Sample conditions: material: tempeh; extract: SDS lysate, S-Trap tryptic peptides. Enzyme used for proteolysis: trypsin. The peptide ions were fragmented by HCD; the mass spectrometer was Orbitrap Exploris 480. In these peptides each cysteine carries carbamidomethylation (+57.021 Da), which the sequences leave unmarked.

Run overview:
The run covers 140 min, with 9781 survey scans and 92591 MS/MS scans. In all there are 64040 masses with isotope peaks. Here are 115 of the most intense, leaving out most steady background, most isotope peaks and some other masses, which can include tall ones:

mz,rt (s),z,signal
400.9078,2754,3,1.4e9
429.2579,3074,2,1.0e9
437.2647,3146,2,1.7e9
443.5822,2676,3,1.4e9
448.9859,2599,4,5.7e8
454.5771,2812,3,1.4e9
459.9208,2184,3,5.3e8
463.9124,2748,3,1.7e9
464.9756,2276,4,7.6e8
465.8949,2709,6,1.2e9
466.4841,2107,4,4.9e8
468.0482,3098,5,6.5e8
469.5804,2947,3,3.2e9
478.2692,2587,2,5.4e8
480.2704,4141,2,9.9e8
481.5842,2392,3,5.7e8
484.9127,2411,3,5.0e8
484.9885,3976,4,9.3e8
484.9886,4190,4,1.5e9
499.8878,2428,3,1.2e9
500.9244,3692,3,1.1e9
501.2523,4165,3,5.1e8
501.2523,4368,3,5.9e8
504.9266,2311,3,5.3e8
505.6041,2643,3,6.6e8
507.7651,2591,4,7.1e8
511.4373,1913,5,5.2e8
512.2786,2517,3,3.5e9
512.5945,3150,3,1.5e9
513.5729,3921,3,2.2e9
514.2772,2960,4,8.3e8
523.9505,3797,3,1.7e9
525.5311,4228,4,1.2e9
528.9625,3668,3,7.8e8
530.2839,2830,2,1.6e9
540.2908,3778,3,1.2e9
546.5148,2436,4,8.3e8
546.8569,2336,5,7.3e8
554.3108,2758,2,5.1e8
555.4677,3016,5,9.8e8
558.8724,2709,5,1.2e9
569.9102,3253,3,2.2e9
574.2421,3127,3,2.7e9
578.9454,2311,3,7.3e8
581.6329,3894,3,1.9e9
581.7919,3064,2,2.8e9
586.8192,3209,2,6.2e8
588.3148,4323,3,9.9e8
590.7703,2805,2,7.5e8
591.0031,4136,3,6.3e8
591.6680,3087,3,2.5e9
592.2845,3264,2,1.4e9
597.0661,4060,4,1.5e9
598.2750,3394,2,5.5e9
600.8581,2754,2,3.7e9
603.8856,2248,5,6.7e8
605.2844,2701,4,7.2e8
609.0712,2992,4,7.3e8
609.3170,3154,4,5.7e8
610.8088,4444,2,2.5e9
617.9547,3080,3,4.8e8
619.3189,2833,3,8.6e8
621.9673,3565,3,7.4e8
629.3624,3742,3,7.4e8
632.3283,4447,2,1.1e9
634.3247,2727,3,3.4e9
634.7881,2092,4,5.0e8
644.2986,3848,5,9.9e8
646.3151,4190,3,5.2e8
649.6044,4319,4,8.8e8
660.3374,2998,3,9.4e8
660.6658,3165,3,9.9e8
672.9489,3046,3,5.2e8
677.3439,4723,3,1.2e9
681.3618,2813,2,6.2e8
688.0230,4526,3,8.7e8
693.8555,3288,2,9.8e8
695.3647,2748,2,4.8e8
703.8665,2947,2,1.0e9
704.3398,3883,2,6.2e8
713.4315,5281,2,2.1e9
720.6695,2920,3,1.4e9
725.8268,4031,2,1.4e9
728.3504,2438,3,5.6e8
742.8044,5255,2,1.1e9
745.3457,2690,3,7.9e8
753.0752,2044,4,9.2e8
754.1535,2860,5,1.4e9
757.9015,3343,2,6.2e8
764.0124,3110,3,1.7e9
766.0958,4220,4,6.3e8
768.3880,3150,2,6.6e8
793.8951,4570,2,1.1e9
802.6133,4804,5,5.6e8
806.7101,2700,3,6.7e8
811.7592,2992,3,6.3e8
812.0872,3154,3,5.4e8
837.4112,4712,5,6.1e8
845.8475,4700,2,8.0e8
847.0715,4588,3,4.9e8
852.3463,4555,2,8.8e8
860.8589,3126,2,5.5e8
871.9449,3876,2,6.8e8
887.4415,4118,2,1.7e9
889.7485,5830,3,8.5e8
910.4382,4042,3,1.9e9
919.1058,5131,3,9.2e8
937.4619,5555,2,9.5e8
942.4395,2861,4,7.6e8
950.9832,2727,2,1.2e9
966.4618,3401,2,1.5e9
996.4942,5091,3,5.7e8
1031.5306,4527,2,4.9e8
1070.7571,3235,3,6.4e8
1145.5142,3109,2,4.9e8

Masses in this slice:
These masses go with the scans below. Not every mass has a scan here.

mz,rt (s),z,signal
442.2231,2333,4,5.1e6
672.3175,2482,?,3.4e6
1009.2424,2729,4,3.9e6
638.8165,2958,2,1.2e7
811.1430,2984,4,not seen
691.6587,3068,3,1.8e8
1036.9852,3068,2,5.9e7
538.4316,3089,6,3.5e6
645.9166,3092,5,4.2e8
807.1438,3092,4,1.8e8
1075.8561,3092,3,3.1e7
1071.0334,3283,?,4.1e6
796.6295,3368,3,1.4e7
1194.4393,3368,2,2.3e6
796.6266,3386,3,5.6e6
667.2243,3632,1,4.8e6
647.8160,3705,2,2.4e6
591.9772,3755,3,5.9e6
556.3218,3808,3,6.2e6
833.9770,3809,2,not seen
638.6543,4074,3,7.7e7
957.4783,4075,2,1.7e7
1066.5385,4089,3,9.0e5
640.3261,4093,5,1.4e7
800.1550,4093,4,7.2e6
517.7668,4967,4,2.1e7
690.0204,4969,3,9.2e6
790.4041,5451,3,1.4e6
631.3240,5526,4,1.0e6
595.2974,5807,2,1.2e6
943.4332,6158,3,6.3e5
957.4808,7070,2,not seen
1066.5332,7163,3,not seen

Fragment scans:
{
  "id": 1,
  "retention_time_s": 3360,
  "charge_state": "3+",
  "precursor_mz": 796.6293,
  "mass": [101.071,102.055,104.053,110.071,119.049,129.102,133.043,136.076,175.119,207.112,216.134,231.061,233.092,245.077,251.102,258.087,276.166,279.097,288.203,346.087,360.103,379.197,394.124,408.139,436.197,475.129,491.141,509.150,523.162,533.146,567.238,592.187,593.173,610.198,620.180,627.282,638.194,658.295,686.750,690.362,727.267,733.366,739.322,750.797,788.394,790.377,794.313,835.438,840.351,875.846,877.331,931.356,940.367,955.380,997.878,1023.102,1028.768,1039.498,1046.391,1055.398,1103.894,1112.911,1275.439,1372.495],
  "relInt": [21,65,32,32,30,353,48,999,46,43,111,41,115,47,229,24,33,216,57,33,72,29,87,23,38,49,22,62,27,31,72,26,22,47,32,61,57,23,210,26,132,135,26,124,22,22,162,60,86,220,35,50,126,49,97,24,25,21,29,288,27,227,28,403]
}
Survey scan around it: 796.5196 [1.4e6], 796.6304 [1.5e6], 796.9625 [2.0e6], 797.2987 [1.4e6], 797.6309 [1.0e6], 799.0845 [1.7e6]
Top hit: YDDDEYSKPCCDLCMCTR (0.99)
Fragment annotation: 175.119 (y1+), 276.166 (y2+), 436.197 (y3+), 567.238 (y4+), 727.267 (y5+), 840.351 (y6+), 955.380 (y7+), 1275.439 (y9+), 1372.495 (y10+), 686.750 (y10++), 750.797 (y11++), 794.313 (y12++), 875.846 (y13++), 940.367 (y14++), 997.878 (y15++), 1055.398 (y16++), 1112.911 (y17++), 279.097 (b2+), 394.124 (b3+), 509.150 (b4+), 638.194 (b5+), 931.356 (y14-H2O++), 1046.391 (y16-H2O++), 1103.894 (y17-H2O++), 491.141 (b4-H2O+), 620.180 (b5-H2O+), 251.102 (a2+), 610.198 (a5+), 216.134 (int SK), 231.061 (int DD), 245.077 (int DE), 346.087 (int DDD), 360.103 (int DDE), 379.197 (int YSK), 408.139 (int DEY), 475.129 (int DDDE), 533.146 (int PCCD), 102.055 (imm. E), 104.053 (imm. M), 133.043 (imm. C(cam)), 136.076 (imm. Y)

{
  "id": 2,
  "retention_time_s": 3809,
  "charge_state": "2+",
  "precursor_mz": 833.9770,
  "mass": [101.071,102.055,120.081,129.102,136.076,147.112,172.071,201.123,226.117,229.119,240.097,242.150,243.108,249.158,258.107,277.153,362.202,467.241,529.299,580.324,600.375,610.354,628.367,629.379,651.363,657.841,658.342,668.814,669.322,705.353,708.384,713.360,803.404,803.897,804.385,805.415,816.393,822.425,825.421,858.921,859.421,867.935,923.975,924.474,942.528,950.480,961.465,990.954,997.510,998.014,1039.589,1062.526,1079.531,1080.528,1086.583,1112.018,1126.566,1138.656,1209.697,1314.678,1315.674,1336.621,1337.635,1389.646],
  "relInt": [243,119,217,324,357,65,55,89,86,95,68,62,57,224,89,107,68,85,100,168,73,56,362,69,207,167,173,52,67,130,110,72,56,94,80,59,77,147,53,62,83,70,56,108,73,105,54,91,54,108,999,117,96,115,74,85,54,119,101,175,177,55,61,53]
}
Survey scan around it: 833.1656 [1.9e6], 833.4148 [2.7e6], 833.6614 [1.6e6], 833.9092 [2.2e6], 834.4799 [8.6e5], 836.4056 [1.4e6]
Top hit: KSELAVPTAPQVSLAR (0.90)
Fragment annotation: 942.528 (y9+), 1039.589 (y10+), 1138.656 (y11+), 1209.697 (y12+), 529.299 (b5+), 628.367 (b6+), 610.354 (b6-H2O+), 708.384 (b7-NH3+), 600.375 (a6+), 101.071 (imm. Q), 102.055 (imm. E)
Probable second peptide in the scan: RFYLAGNQEQEFLQYQPQKQQGGTQSQK (4+, m/z 833.16): 147.112 (y1+), 362.202 (y3+), 467.241 (b3+), 580.324 (b4+), 651.363 (b5+), 705.353 (y7+), 822.425 (b7+), 950.480 (b8+), 961.465 (y9+), 1079.531 (b9+), 1314.678 (y12+), 1336.621 (b11+)

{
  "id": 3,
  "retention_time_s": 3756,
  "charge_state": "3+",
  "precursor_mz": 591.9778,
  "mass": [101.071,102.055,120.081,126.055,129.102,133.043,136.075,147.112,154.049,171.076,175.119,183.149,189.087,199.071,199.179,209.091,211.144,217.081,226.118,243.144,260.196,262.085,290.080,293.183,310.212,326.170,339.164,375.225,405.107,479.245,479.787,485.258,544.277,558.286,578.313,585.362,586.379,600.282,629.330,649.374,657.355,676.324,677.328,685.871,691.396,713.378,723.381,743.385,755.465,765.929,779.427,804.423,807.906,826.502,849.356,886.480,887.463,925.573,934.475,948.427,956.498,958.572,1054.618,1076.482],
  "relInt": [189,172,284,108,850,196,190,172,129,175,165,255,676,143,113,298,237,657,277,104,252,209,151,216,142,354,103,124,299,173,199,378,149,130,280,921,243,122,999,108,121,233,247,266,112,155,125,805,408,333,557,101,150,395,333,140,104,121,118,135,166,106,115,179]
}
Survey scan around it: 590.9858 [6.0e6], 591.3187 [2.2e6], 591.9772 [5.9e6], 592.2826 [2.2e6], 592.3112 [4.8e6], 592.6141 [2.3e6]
Top hit: SESSSNKEVAGLPIDLK (0.99)
Fragment annotation: 147.112 (y1+), 260.196 (y2+), 375.225 (y3+), 585.362 (y5+), 293.183 (y5++), 755.465 (y7+), 826.502 (y8+), 925.573 (y9+), 1054.618 (y10+), 779.427 (y15++), 217.081 (b2+), 849.356 (b8+), 948.427 (b9+), 1076.482 (b11+), 129.102 (y1-H2O+), 199.071 (b2-H2O+), 189.087 (a2+), 887.463 (prec++), 326.170 (int PID), 102.055 (imm. E)

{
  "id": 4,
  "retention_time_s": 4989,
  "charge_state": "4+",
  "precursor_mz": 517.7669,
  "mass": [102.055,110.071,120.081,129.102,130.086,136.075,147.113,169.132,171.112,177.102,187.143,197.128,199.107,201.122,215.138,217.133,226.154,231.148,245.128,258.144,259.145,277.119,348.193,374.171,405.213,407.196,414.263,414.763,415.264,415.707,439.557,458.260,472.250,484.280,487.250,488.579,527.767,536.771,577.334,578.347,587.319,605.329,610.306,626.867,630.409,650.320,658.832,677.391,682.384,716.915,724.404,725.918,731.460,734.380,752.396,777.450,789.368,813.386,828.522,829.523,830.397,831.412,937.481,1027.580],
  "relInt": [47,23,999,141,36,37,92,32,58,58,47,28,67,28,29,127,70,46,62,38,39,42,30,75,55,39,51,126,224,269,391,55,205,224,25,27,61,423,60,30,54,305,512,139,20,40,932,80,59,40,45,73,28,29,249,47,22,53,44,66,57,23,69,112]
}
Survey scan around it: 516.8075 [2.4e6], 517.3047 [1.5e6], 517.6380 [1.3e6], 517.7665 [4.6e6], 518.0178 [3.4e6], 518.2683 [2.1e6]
Top hit: KESLFFPFELPSEERGR (0.99)
Fragment annotation: 130.086 (y3+++), 259.145 (y4++), 415.707 (y7++), 472.250 (y8++), 536.771 (y9++), 610.306 (y10++), 658.832 (y11++), 439.557 (y11+++), 488.579 (y12+++), 258.144 (b2+), 458.260 (b4+), 605.329 (b5+), 752.396 (b6+), 813.386 (y7-NH3+), 407.196 (y7-NH3++), 527.767 (y9-H2O++), 650.320 (y11-NH3++), 587.319 (b5-H2O+), 734.380 (b6-H2O+), 577.334 (a5+), 724.404 (a6+), 201.122 (int SL), 217.133 (int FP-CO), 245.128 (int FP), 277.119 (int FE), 348.193 (int SLF), 374.171 (int PFE), 487.250 (int PFEL), 102.055 (imm. E), 120.081 (imm. F)

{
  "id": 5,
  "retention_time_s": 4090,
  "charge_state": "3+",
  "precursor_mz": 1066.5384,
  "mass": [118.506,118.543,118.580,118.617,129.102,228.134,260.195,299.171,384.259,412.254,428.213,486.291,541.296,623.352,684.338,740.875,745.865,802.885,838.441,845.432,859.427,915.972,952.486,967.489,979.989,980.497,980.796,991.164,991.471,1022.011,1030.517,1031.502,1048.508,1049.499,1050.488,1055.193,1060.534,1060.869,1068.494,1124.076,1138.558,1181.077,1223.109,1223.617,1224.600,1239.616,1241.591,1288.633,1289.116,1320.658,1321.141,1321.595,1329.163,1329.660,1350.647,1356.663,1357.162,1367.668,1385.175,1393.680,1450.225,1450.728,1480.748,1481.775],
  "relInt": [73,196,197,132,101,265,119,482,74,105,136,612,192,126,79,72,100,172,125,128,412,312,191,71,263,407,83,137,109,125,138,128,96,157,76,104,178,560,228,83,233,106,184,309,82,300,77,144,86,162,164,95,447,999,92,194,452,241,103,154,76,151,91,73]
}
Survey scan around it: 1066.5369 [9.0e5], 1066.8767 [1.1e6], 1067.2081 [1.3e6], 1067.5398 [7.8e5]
Top hit: LNALEPDHRVESEGGLIQTWNSQHPELK (0.99)
Fragment annotation: 260.195 (y2+), 486.291 (y4+), 623.352 (y5+), 838.441 (y7+), 952.486 (y8+), 1138.558 (y9+), 1239.616 (y10+), 1367.668 (y11+), 684.338 (y11++), 1480.748 (y12+), 740.875 (y12++), 1223.109 (y21++), 1329.163 (y23++), 1393.680 (y24++), 1450.225 (y25++), 228.134 (b2+), 299.171 (b3+), 412.254 (b4+), 541.296 (b5+), 745.865 (b13++), 802.885 (b15++), 859.427 (b16++), 915.972 (b17++), 979.989 (b18++), 1030.517 (b19++), 1356.663 (b24++), 129.102 (y1-H2O+), 1350.647 (y11-NH3+), 845.432 (y15-H2O++), 1320.658 (y23-NH3++), 1385.175 (y24-NH3++), 1022.011 (b19-NH3++), 384.259 (a4+), 1060.534 (prec-H2O+++), 1060.869 (prec-NH3+++), 428.213 (int NALE), 980.497 (b18++ isotope), 1223.617 (y21++ isotope), 1329.660 (y23++ isotope), 1357.162 (b24++ isotope), 1450.728 (y25++ isotope)

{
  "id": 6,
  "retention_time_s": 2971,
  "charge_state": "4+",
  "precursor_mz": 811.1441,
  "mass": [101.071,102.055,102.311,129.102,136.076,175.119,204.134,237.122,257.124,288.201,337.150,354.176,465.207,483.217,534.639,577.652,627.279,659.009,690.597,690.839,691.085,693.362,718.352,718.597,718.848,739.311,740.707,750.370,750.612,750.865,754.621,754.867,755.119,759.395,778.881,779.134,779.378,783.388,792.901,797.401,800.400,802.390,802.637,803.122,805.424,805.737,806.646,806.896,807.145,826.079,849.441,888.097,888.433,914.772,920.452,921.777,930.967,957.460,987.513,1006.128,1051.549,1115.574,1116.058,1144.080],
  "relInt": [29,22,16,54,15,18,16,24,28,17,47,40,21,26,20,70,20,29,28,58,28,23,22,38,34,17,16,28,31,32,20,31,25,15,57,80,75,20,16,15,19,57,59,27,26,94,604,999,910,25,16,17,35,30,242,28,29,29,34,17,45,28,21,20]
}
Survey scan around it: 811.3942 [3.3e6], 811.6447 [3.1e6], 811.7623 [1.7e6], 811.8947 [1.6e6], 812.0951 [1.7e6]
Top hit: unknown

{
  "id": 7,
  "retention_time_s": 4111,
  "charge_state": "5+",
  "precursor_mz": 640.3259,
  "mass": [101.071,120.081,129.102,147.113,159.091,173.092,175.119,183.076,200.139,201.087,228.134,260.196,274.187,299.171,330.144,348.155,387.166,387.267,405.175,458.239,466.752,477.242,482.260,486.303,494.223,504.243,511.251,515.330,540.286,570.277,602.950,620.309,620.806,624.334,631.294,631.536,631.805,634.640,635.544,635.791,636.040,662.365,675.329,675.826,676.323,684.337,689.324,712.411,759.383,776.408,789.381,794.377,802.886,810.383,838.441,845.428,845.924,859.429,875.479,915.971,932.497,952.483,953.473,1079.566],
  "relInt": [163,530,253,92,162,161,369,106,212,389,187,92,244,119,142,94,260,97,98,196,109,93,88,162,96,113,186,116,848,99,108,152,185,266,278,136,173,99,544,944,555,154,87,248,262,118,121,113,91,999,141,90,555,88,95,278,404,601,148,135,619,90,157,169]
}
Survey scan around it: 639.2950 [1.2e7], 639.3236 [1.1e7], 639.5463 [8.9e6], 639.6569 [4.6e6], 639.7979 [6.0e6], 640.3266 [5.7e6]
Same neutral mass as scan 5, at another charge and at about the same time. The peaks in common include that scan's b3+, b15++, b16++, b17++, y2+, y7+, y8+ and y11++.
Top hit: LNALEPDHRVESEGGLIQTWNSQHPELK (0.90)
Fragment annotation: 147.113 (y1+), 260.196 (y2+), 838.441 (y7+), 952.483 (y8+), 620.309 (y10++), 684.337 (y11++), 228.134 (b2+), 299.171 (b3+), 802.886 (b15++), 859.429 (b16++), 915.971 (b17++), 129.102 (y1-H2O+), 675.329 (y11-H2O++), 675.826 (y11-NH3++), 845.924 (y15-NH3++), 953.473 (y17-H2O++), 794.377 (b15-NH3++), 200.139 (a2+), 477.242 (int HPEL), 101.071 (imm. Q), 159.091 (imm. W), 620.806 (y10++ isotope), 676.323 (y11-NH3++ isotope)

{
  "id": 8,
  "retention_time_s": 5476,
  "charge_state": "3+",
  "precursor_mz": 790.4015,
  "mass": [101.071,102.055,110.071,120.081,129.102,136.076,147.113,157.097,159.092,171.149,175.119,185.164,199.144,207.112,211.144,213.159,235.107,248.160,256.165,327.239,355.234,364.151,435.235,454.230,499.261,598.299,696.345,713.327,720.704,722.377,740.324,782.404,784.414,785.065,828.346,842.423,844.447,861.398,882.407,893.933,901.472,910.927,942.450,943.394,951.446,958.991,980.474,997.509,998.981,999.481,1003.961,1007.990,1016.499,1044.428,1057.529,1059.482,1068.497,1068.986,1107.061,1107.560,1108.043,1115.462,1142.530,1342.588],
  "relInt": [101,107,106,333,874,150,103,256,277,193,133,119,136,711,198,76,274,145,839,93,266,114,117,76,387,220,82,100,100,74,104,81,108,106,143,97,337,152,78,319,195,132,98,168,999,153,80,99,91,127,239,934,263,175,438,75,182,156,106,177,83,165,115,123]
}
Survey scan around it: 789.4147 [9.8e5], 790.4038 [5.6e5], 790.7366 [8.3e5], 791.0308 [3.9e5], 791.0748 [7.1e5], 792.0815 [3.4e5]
Top hit: GVVVIDGSTVRDFVNDETAFTK (0.90)
Fragment annotation: 147.113 (y1+), 248.160 (y2+), 893.933 (y16++), 951.446 (y17++), 1007.990 (y18++), 1057.529 (y19++), 1107.061 (y20++), 157.097 (b2+), 256.165 (b3+), 355.234 (b4+), 942.450 (y17-H2O++), 998.981 (y18-H2O++), 999.481 (y18-NH3++), 129.102 (a2+), 327.239 (a4+), 171.149 (int VV-CO), 185.164 (int VI-CO), 199.144 (int VV), 213.159 (int VI), 102.055 (imm. E), 120.081 (imm. F), 1107.560 (y20++ isotope)

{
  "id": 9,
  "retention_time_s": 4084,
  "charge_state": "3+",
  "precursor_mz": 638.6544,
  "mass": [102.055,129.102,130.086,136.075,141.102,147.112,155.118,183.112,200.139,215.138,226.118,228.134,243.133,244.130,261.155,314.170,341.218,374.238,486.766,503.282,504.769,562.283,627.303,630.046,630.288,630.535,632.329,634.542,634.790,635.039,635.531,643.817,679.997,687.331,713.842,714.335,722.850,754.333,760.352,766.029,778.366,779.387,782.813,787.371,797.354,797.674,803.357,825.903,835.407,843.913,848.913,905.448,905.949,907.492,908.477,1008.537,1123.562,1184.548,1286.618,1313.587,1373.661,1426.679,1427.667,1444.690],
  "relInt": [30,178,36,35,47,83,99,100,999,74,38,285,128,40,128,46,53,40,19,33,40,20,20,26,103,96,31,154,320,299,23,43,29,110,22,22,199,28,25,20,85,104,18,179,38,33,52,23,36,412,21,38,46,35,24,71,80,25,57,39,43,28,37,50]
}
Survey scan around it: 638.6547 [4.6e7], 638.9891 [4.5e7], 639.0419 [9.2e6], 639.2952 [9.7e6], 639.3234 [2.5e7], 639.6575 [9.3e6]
Top hit: NILEASYDTKFEEINK (0.99)
Fragment annotation: 147.112 (y1+), 261.155 (y2+), 374.238 (y3+), 503.282 (y4+), 632.329 (y5+), 779.387 (y6+), 907.492 (y7+), 1008.537 (y8+), 504.769 (y8++), 1123.562 (y9+), 562.283 (y9++), 1286.618 (y10+), 643.817 (y10++), 1373.661 (y11+), 687.331 (y11++), 1444.690 (y12+), 722.850 (y12++), 787.371 (y13++), 843.913 (y14++), 228.134 (b2+), 341.218 (b3+), 129.102 (y1-H2O+), 130.086 (y1-NH3+), 244.130 (y2-NH3+), 1426.679 (y12-H2O+), 1427.667 (y12-NH3+), 713.842 (y12-H2O++), 714.335 (y12-NH3++), 778.366 (y13-H2O++), 835.407 (y14-NH3++), 200.139 (a2+), 215.138 (int LE-CO), 243.133 (int LE), 314.170 (int LEA), 102.055 (imm. E), 136.075 (imm. Y)

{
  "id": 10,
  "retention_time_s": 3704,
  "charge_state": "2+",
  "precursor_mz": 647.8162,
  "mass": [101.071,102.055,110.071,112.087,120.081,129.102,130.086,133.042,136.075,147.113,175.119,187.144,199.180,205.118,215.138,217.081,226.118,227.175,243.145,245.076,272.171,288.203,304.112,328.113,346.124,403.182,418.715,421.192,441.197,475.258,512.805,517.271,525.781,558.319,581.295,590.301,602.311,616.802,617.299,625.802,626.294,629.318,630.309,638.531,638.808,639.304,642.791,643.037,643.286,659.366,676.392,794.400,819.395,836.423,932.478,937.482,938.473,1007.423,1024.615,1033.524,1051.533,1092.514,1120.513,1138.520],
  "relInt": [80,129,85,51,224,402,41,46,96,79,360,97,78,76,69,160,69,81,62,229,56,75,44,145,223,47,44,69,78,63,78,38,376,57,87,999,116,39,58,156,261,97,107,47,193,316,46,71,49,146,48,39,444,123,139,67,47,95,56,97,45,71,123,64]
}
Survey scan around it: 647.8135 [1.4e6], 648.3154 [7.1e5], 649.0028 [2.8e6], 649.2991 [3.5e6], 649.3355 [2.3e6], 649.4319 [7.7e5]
Top hit: DETICTMRLR (0.99)
Fragment annotation: 175.119 (y1+), 288.203 (y2+), 676.392 (y5+), 836.423 (y6+), 418.715 (y6++), 475.258 (y7++), 525.781 (y8++), 590.301 (y9++), 245.076 (b2+), 346.124 (b3+), 1007.423 (b8+), 1120.513 (b9+), 558.319 (y4-NH3+), 659.366 (y5-NH3+), 819.395 (y6-NH3+), 932.478 (y7-NH3+), 1033.524 (y8-NH3+), 517.271 (y8-NH3++), 581.295 (y9-H2O++), 328.113 (b3-H2O+), 441.197 (b4-H2O+), 217.081 (a2+), 1092.514 (a9+), 638.808 (prec-H2O++), 639.304 (prec-NH3++), 187.144 (int TI-CO), 215.138 (int TI), 102.055 (imm. E), 112.087 (imm. R-NH3), 133.042 (imm. C(cam))

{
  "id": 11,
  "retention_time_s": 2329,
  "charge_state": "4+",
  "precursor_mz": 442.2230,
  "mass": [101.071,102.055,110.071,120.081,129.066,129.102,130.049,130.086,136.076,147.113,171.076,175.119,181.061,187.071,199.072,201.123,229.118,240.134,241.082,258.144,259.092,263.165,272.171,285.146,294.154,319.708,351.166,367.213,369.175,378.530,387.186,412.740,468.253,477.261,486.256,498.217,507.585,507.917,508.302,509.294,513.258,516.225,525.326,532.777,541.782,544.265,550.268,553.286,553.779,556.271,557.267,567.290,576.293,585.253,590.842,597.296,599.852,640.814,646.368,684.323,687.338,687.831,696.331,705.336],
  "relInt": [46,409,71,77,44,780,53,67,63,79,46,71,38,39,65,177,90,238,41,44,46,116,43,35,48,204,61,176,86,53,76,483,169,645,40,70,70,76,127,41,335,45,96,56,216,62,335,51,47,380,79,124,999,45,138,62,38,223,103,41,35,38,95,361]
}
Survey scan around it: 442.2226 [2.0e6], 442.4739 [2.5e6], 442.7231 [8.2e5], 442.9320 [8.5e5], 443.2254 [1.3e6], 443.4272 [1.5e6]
Top hit: EKVEEVICM(ox)KEEVK (0.90)
Fragment annotation: 147.113 (y1+), 576.293 (y9++), 640.814 (y10++), 705.336 (y11++), 258.144 (b2+), 486.256 (b4+), 696.331 (b11++), 129.102 (y1-H2O+), 130.086 (y1-NH3+), 567.290 (y9-H2O++), 240.134 (b2-H2O+), 102.055 (a1+), 369.175 (int KEE-H2O), 387.186 (int KEE)

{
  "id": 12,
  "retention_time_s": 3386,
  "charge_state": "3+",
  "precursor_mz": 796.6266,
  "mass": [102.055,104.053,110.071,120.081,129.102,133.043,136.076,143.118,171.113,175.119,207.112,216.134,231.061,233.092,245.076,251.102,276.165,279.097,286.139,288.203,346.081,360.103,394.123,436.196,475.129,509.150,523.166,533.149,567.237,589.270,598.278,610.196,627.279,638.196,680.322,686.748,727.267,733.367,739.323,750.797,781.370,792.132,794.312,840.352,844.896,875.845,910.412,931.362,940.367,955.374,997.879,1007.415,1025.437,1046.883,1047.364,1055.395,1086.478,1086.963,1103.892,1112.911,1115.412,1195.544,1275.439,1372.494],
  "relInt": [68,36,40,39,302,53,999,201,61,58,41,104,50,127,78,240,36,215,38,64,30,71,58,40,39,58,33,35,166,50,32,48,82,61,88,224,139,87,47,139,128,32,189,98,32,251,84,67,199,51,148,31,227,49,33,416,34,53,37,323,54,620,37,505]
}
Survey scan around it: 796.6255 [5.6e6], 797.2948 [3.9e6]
Same precursor as scan 1 and at about the same time. Recurring here: scan 1's y10++, y11++, y12++, y13++, y14++, y15++, y16++ and y17++.
Top hit: YDDDEYSKPCCDLCMCTR (0.99)
Fragment annotation: 175.119 (y1+), 276.165 (y2+), 436.196 (y3+), 567.237 (y4+), 727.267 (y5+), 840.352 (y6+), 955.374 (y7+), 1115.412 (y8+), 1275.439 (y9+), 1372.494 (y10+), 686.748 (y10++), 750.797 (y11++), 794.312 (y12++), 875.845 (y13++), 940.367 (y14++), 997.879 (y15++), 1055.395 (y16++), 1112.911 (y17++), 279.097 (b2+), 394.123 (b3+), 509.150 (b4+), 638.196 (b5+), 931.362 (y14-H2O++), 1046.883 (y16-NH3++), 1103.892 (y17-H2O++), 251.102 (a2+), 610.196 (a5+), 216.134 (int SK), 231.061 (int DD), 245.076 (int DE), 360.103 (int DDE), 475.129 (int DDDE), 523.166 (int DDEY), 533.149 (int PCCD), 102.055 (imm. E), 104.053 (imm. M), 133.043 (imm. C(cam)), 136.076 (imm. Y)

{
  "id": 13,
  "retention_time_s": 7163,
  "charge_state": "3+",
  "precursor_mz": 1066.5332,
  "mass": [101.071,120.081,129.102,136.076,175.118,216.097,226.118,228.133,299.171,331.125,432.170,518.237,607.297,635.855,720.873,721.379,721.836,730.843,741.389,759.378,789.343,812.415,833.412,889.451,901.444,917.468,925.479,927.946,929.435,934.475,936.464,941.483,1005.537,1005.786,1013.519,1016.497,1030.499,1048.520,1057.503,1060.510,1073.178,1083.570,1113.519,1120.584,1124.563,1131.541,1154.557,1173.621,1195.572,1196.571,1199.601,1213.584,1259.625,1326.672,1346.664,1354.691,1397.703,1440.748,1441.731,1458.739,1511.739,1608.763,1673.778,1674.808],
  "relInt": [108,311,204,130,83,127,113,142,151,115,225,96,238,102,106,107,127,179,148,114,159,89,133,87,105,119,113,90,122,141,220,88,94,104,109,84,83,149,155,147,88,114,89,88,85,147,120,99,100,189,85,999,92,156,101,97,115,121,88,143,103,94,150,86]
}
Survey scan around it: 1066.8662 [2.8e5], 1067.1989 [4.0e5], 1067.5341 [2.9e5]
Top hit: TNDTPM(ox)IGTLAGANSLLNALPEEVIQHTFN (0.85); TNDTP(ox)MIGTLAGANSLLNALPEEVIQHTFN (0.05)
Fragment annotation for the first candidate: 518.237 (y4+), 759.378 (y6+), 1213.584 (y10+), 607.297 (y10++), 1326.672 (y11+), 1397.703 (y12+), 1511.739 (y13+), 1005.537 (y18++), 216.097 (b2+), 331.125 (b3+), 432.170 (b4+), 789.343 (b7+), 1060.510 (b10+), 1131.541 (b11+), 1195.572 (y10-H2O+), 1196.571 (y10-NH3+), 1113.519 (b11-H2O+), 1124.563 (b12-CH4SO+), 299.171 (int LNA), 101.071 (imm. Q), 120.081 (imm. F)

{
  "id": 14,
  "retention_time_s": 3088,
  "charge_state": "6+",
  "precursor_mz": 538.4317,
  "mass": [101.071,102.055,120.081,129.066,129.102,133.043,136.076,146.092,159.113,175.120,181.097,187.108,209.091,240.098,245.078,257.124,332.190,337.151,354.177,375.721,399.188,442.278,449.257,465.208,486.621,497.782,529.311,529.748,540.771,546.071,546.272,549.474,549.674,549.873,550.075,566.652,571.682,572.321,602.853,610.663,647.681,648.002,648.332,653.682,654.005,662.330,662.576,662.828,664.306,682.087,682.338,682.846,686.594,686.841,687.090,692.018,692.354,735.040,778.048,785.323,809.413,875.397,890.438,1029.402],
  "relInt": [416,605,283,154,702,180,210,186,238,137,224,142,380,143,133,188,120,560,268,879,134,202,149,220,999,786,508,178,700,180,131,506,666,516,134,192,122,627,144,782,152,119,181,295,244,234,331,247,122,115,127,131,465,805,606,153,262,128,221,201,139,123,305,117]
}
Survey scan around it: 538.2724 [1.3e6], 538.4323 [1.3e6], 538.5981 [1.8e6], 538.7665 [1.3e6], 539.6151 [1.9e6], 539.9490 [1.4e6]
Top hit: EPQQPGEKEEDEDEQPRPIPFPRPQPR (0.99)
Fragment annotation: 175.120 (y1+), 375.721 (y6++), 449.257 (y7++), 497.782 (y8++), 332.190 (y8+++), 602.853 (y10++), 486.621 (y12+++), 529.311 (y13+++), 572.321 (y14+++), 610.663 (y15+++), 653.682 (y16+++), 692.018 (y17+++), 735.040 (y18+++), 778.048 (y19+++), 209.091 (b2-H2O+), 337.151 (b3-H2O+), 465.208 (b4-H2O+), 102.055 (a1+), 245.078 (int ED), 257.124 (int QQ), 354.177 (int PQQ), 101.071 (imm. Q), 120.081 (imm. F), 692.354 (y17+++ isotope)

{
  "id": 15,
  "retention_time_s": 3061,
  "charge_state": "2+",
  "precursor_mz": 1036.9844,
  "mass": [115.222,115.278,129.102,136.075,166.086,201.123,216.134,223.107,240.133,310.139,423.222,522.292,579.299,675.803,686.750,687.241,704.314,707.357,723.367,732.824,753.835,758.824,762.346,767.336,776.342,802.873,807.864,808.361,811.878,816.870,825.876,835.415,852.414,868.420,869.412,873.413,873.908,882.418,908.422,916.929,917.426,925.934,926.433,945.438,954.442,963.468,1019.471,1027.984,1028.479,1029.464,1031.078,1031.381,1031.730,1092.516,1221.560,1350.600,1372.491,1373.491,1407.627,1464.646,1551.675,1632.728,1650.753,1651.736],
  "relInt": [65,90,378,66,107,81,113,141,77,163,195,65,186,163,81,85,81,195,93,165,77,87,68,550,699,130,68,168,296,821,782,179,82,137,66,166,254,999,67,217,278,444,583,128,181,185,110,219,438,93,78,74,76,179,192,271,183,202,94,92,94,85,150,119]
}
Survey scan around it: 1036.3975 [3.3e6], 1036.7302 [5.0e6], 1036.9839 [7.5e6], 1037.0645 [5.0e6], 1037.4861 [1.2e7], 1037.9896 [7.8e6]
Top hit: KQGQHQQQEEEGGSVLSGF (0.99)
Fragment annotation: 166.086 (y1+), 223.107 (y2+), 310.139 (y3+), 423.222 (y4+), 522.292 (y5+), 723.367 (y8+), 852.414 (y9+), 579.299 (b5+), 707.357 (b6+), 835.415 (b7+), 963.468 (b8+), 1092.516 (b9+), 1221.560 (b10+), 1350.600 (b11+), 675.803 (b11++), 1407.627 (b12+), 704.314 (b12++), 1464.646 (b13+), 732.824 (b13++), 1551.675 (b14+), 776.342 (b14++), 1650.753 (b15+), 825.876 (b15++), 882.418 (b16++), 925.934 (b17++), 954.442 (b18++), 240.133 (b2-NH3+), 767.336 (b14-H2O++), 1632.728 (b15-H2O+), 816.870 (b15-H2O++), 873.413 (b16-H2O++), 873.908 (b16-NH3++), 916.929 (b17-H2O++), 917.426 (b17-NH3++), 945.438 (b18-H2O++), 1027.984 (prec-H2O++), 1028.479 (prec-NH3++), 201.123 (int LS), 926.433 (b17++ isotope)

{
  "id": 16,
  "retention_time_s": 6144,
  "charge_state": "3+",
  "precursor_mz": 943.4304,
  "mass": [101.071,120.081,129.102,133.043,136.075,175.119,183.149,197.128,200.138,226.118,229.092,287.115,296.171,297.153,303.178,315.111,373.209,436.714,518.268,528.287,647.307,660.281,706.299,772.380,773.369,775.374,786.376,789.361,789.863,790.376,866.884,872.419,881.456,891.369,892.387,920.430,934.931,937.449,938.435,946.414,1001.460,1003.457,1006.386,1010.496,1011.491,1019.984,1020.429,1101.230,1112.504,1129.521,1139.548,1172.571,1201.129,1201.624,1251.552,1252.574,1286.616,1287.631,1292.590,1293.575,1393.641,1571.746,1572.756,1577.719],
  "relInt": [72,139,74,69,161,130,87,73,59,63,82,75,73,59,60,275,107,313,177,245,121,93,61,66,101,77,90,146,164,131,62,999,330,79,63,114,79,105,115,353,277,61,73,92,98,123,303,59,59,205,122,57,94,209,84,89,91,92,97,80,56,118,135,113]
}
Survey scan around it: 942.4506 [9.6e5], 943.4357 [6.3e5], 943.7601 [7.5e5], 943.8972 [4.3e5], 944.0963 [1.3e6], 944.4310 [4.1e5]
Top hit: GNGIFGMIFPGCPSTYQEPQESQQR (0.99)
Fragment annotation: 175.119 (y1+), 303.178 (y2+), 518.268 (y4+), 647.307 (y5+), 775.374 (y6+), 872.419 (y7+), 436.714 (y7++), 1001.460 (y8+), 1129.521 (y9+), 1292.590 (y10+), 1393.641 (y11+), 1577.719 (y13+), 789.361 (y13++), 946.414 (y16++), 229.092 (b3+), 790.376 (b8+), 937.449 (b9+), 1251.552 (b12+), 1112.504 (y9-NH3+), 660.281 (b7-NH3+), 772.380 (b8-H2O+), 773.369 (b8-NH3+), 920.430 (b9-NH3+), 226.118 (int PQ), 315.111 (int PGC), 706.299 (int PSTYQE), 101.071 (imm. Q), 120.081 (imm. F), 133.043 (imm. C(cam)), 136.075 (imm. Y), 789.863 (y13++ isotope)

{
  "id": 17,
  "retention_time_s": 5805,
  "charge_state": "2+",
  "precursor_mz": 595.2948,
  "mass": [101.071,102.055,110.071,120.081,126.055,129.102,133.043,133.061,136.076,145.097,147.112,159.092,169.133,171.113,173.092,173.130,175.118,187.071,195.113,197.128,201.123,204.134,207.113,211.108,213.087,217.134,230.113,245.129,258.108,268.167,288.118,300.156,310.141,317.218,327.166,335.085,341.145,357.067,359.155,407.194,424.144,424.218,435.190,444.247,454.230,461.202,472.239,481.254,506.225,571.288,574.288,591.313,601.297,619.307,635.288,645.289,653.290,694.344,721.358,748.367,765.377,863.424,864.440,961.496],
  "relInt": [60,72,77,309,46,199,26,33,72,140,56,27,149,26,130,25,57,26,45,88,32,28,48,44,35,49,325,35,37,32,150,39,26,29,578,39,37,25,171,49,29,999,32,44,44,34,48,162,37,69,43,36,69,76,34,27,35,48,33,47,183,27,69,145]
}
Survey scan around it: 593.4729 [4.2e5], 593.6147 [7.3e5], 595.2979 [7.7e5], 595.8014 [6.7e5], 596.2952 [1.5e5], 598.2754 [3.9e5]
Top hit: TADAIFFPPPN (0.99)
Fragment annotation: 133.061 (y1+), 230.113 (y2+), 327.166 (y3+), 424.218 (y4+), 571.288 (y5+), 173.092 (b2+), 288.118 (b3+), 359.155 (b4+), 472.239 (b5+), 619.307 (b6+), 863.424 (b8+), 213.087 (y2-NH3+), 310.141 (y3-NH3+), 407.194 (y4-NH3+), 341.145 (b4-H2O+), 454.230 (b5-H2O+), 601.297 (b6-H2O+), 748.367 (b7-H2O+), 145.097 (a2+), 444.247 (a5+), 591.313 (a6+), 187.071 (int AD), 195.113 (int PP), 217.134 (int FP-CO), 245.129 (int FP), 258.108 (int ADA), 300.156 (int DAI), 120.081 (imm. F)

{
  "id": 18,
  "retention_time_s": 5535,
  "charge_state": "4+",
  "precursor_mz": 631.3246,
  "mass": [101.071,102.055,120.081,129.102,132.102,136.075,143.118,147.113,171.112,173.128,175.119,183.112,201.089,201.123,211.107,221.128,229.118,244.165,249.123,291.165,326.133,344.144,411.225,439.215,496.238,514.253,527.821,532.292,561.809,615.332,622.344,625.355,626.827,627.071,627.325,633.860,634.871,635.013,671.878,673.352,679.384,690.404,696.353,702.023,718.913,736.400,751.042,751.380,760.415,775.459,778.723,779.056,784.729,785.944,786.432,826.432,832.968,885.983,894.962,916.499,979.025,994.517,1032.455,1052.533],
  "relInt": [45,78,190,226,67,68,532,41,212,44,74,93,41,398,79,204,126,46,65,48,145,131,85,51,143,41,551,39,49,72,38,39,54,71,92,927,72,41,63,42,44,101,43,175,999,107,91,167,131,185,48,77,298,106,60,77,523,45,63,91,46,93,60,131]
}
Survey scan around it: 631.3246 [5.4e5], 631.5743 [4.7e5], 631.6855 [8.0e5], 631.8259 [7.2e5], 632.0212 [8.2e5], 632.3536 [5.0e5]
Top hit: AVTFSDLHTEEGIKSLDQFLSGK (0.90)
Fragment annotation: 147.113 (y1+), 291.165 (y3+), 679.384 (y6+), 994.517 (y9+), 561.809 (y10++), 826.432 (y15++), 894.962 (y16++), 1052.533 (y19++), 702.023 (y19+++), 751.042 (y20+++), 784.729 (y21+++), 171.112 (b2+), 129.102 (y1-H2O+), 143.118 (a2+), 244.165 (a3+), 626.827 (prec-H2O++++), 627.071 (prec-NH3++++), 101.071 (imm. Q), 102.055 (imm. E), 120.081 (imm. F), 627.325 (prec-NH3++++ isotope), 751.380 (y20+++ isotope)

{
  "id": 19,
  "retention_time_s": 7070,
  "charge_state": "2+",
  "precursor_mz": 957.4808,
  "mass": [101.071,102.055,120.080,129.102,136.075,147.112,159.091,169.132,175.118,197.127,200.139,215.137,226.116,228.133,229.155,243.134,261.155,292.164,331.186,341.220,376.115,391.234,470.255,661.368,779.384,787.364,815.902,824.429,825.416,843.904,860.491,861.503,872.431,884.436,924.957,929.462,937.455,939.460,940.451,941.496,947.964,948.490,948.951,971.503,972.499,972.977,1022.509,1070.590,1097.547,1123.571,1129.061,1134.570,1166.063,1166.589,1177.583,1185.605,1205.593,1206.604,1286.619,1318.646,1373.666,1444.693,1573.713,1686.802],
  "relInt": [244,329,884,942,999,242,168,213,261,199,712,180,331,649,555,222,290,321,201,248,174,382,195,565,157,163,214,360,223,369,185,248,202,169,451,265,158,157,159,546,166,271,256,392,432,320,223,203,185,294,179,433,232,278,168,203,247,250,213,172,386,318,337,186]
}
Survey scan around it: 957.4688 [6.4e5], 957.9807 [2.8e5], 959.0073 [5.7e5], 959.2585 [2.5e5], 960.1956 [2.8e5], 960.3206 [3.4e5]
The same neutral mass as scan 9, at another charge, but 50 min later. The peaks in common include that scan's y2+, y6+, y9+, y10+, y11+, y12+, y13++ and y14++.
Top hit: NILEASYDTKFEEINK (0.98)
Fragment annotation: 147.112 (y1+), 261.155 (y2+), 779.384 (y6+), 1123.571 (y9+), 1286.619 (y10+), 1373.666 (y11+), 1444.693 (y12+), 1573.713 (y13+), 787.364 (y13++), 1686.802 (y14+), 843.904 (y14++), 228.133 (b2+), 341.220 (b3+), 470.255 (b4+), 884.436 (b15++), 129.102 (y1-H2O+), 200.139 (a2+), 948.490 (prec-H2O++), 948.951 (prec-NH3++), 102.055 (imm. E), 120.080 (imm. F), 136.075 (imm. Y)

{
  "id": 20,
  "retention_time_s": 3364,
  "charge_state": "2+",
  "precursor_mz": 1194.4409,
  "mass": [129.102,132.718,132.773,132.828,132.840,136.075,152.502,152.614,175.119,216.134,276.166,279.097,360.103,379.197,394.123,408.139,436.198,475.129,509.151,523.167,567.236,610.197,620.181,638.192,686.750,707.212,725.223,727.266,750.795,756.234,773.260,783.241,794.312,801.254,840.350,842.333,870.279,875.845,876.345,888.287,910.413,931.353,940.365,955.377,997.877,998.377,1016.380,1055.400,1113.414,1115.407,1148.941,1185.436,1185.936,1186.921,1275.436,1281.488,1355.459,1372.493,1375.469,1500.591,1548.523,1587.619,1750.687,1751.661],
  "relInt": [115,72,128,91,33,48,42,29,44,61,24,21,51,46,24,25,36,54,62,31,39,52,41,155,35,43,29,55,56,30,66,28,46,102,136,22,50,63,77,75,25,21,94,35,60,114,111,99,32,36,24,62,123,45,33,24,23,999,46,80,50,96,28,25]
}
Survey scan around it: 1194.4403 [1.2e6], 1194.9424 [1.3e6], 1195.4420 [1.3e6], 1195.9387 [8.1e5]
The same neutral mass as scan 1, in a different charge state and at about the same time. Recurring here: scan 1's y10+, y10++, y11++, y12++, y13++, y14++, y15++ and y16++.
Top hit: YDDDEYSKPCCDLCMCTR (0.99)
Fragment annotation: 175.119 (y1+), 276.166 (y2+), 436.198 (y3+), 567.236 (y4+), 727.266 (y5+), 840.350 (y6+), 955.377 (y7+), 1115.407 (y8+), 1275.436 (y9+), 1372.493 (y10+), 686.750 (y10++), 1500.591 (y11+), 750.795 (y11++), 1587.619 (y12+), 794.312 (y12++), 1750.687 (y13+), 875.845 (y13++), 940.365 (y14++), 997.877 (y15++), 1055.400 (y16++), 279.097 (b2+), 394.123 (b3+), 509.151 (b4+), 638.192 (b5+), 801.254 (b6+), 888.287 (b7+), 1016.380 (b8+), 1548.523 (b12+), 1355.459 (y10-NH3+), 931.353 (y14-H2O++), 620.181 (b5-H2O+), 783.241 (b6-H2O+), 870.279 (b7-H2O+), 998.377 (b8-H2O+), 610.197 (a5+), 773.260 (a6+), 1185.436 (prec-H2O++), 216.134 (int SK), 360.103 (int DDE), 379.197 (int YSK), 408.139 (int DEY), 475.129 (int DDDE), 523.167 (int DDEY), 136.075 (imm. Y), 876.345 (y13++ isotope), 1185.936 (prec-H2O++ isotope)

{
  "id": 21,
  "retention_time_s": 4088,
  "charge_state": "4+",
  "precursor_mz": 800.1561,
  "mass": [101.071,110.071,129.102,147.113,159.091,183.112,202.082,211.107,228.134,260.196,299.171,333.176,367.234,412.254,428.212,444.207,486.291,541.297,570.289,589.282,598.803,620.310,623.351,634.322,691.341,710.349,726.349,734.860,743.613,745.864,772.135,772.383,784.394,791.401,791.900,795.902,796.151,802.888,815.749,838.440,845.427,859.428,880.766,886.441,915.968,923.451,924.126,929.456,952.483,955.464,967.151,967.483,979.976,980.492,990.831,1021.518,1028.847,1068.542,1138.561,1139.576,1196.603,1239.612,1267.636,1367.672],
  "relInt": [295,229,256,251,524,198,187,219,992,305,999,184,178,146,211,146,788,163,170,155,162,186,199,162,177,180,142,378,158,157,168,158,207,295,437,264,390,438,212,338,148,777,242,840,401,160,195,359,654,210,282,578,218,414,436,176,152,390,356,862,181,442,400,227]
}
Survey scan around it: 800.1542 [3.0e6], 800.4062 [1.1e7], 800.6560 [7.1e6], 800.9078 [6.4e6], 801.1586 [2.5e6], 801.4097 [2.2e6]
The same neutral mass as scan 5, in a different charge state and at about the same time. The peaks in common include that scan's y2+, y4+, y5+, y7+, y8+, y9+, y10+ and y11+.
Top hit: LNALEPDHRVESEGGLIQTWNSQHPELK (0.99)
Fragment annotation: 147.113 (y1+), 260.196 (y2+), 486.291 (y4+), 623.351 (y5+), 838.440 (y7+), 952.483 (y8+), 1138.561 (y9+), 1239.612 (y10+), 620.310 (y10++), 1367.672 (y11+), 815.749 (y21+++), 886.441 (y23+++), 929.456 (y24+++), 967.151 (y25+++), 990.831 (y26+++), 1028.847 (y27+++), 228.134 (b2+), 299.171 (b3+), 412.254 (b4+), 541.297 (b5+), 745.864 (b13++), 802.888 (b15++), 859.428 (b16++), 915.968 (b17++), 129.102 (y1-H2O+), 211.107 (b2-NH3+), 1021.518 (b19-H2O++), 795.902 (prec-NH3++++), 202.082 (int NS), 428.212 (int NALE), 101.071 (imm. Q), 110.071 (imm. H), 159.091 (imm. W), 796.151 (prec-NH3++++ isotope), 967.483 (y25+++ isotope)

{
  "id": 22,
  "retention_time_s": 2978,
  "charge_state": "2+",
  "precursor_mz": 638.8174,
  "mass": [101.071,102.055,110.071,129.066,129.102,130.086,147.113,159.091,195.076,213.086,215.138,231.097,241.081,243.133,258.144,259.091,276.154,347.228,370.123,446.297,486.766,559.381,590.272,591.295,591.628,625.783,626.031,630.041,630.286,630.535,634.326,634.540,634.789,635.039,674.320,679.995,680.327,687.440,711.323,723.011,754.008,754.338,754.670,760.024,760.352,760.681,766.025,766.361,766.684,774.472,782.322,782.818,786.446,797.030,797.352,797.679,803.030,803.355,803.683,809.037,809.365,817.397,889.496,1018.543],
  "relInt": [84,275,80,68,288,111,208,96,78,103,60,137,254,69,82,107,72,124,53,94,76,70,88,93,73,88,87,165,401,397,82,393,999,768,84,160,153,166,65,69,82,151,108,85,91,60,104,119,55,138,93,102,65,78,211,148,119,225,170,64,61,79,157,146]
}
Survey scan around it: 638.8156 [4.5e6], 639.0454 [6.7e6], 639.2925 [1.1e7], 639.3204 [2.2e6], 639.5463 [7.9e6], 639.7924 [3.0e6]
Top hit: EEEDSGAIVTVK (0.99)
Fragment annotation: 147.113 (y1+), 347.228 (y3+), 446.297 (y4+), 559.381 (y5+), 687.440 (y7+), 774.472 (y8+), 889.496 (y9+), 1018.543 (y10+), 259.091 (b2+), 129.102 (y1-H2O+), 130.086 (y1-NH3+), 241.081 (b2-H2O+), 370.123 (b3-H2O+), 102.055 (a1+), 231.097 (a2+)

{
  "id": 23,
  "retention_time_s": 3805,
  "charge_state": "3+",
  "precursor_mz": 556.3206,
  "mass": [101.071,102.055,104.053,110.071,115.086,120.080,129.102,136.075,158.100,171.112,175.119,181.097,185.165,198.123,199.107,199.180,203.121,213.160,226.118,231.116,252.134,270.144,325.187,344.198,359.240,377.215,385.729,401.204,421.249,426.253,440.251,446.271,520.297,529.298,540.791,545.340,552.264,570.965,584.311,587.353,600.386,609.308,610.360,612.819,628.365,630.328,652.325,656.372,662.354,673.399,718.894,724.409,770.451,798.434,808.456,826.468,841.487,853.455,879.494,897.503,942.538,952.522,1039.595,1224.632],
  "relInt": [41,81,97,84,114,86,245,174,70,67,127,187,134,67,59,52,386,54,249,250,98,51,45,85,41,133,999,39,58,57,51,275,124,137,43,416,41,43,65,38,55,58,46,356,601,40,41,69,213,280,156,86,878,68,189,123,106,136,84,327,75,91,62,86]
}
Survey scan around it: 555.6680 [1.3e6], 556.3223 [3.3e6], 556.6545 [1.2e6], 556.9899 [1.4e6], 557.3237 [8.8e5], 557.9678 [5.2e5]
The same neutral mass as scan 2, at another charge and at about the same time. The peaks in common include that scan's b5+, b6+, y9+ and y10+.
Top hit: KSELAVPTAPQVSLAR (0.99)
Fragment annotation: 175.119 (y1+), 359.240 (y3+), 446.271 (y4+), 545.340 (y5+), 673.399 (y6+), 770.451 (y7+), 385.729 (y7++), 841.487 (y8+), 421.249 (y8++), 942.538 (y9+), 1039.595 (y10+), 520.297 (y10++), 529.298 (b5+), 628.365 (b6+), 826.468 (b8+), 897.503 (b9+), 656.372 (y6-NH3+), 377.215 (y7-NH3++), 198.123 (b2-H2O+), 199.107 (b2-NH3+), 440.251 (b4-H2O+), 610.360 (b6-H2O+), 808.456 (b8-H2O+), 879.494 (b9-H2O+), 171.112 (int AV), 226.118 (int PQ), 252.134 (int PTA-H2O), 270.144 (int PTA), 325.187 (int PQV), 401.204 (int SELA), 101.071 (imm. Q), 102.055 (imm. E)

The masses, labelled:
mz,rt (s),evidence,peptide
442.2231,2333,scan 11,EKVEEVICM(ox)KEEVK
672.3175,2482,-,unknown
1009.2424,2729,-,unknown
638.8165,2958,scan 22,EEEDSGAIVTVK
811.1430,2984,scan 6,unknown
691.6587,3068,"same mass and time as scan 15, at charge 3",KQGQHQQQEEEGGSVLSGF
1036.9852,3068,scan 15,KQGQHQQQEEEGGSVLSGF
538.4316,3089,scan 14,EPQQPGEKEEDEDEQPRPIPFPRPQPR
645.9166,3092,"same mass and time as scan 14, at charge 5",EPQQPGEKEEDEDEQPRPIPFPRPQPR
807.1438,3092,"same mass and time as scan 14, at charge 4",EPQQPGEKEEDEDEQPRPIPFPRPQPR
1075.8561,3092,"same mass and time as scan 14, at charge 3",EPQQPGEKEEDEDEQPRPIPFPRPQPR
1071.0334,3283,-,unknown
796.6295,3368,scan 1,YDDDEYSKPCCDLCMCTR
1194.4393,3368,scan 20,YDDDEYSKPCCDLCMCTR
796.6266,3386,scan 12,YDDDEYSKPCCDLCMCTR
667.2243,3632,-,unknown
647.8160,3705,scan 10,DETICTMRLR
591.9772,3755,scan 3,SESSSNKEVAGLPIDLK
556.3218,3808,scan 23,KSELAVPTAPQVSLAR
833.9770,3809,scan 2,KSELAVPTAPQVSLAR
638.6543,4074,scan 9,NILEASYDTKFEEINK
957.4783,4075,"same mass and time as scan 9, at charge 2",NILEASYDTKFEEINK
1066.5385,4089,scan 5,LNALEPDHRVESEGGLIQTWNSQHPELK
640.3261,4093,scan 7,LNALEPDHRVESEGGLIQTWNSQHPELK
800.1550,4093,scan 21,LNALEPDHRVESEGGLIQTWNSQHPELK
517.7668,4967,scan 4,KESLFFPFELPSEERGR
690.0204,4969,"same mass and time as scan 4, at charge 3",KESLFFPFELPSEERGR
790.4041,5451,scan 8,GVVVIDGSTVRDFVNDETAFTK
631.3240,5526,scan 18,AVTFSDLHTEEGIKSLDQFLSGK
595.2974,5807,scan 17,TADAIFFPPPN
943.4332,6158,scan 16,GNGIFGMIFPGCPSTYQEPQESQQR
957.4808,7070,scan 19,NILEASYDTKFEEINK
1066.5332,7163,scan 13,TNDTPM(ox)IGTLAGANSLLNALPEEVIQHTFN (site uncertain)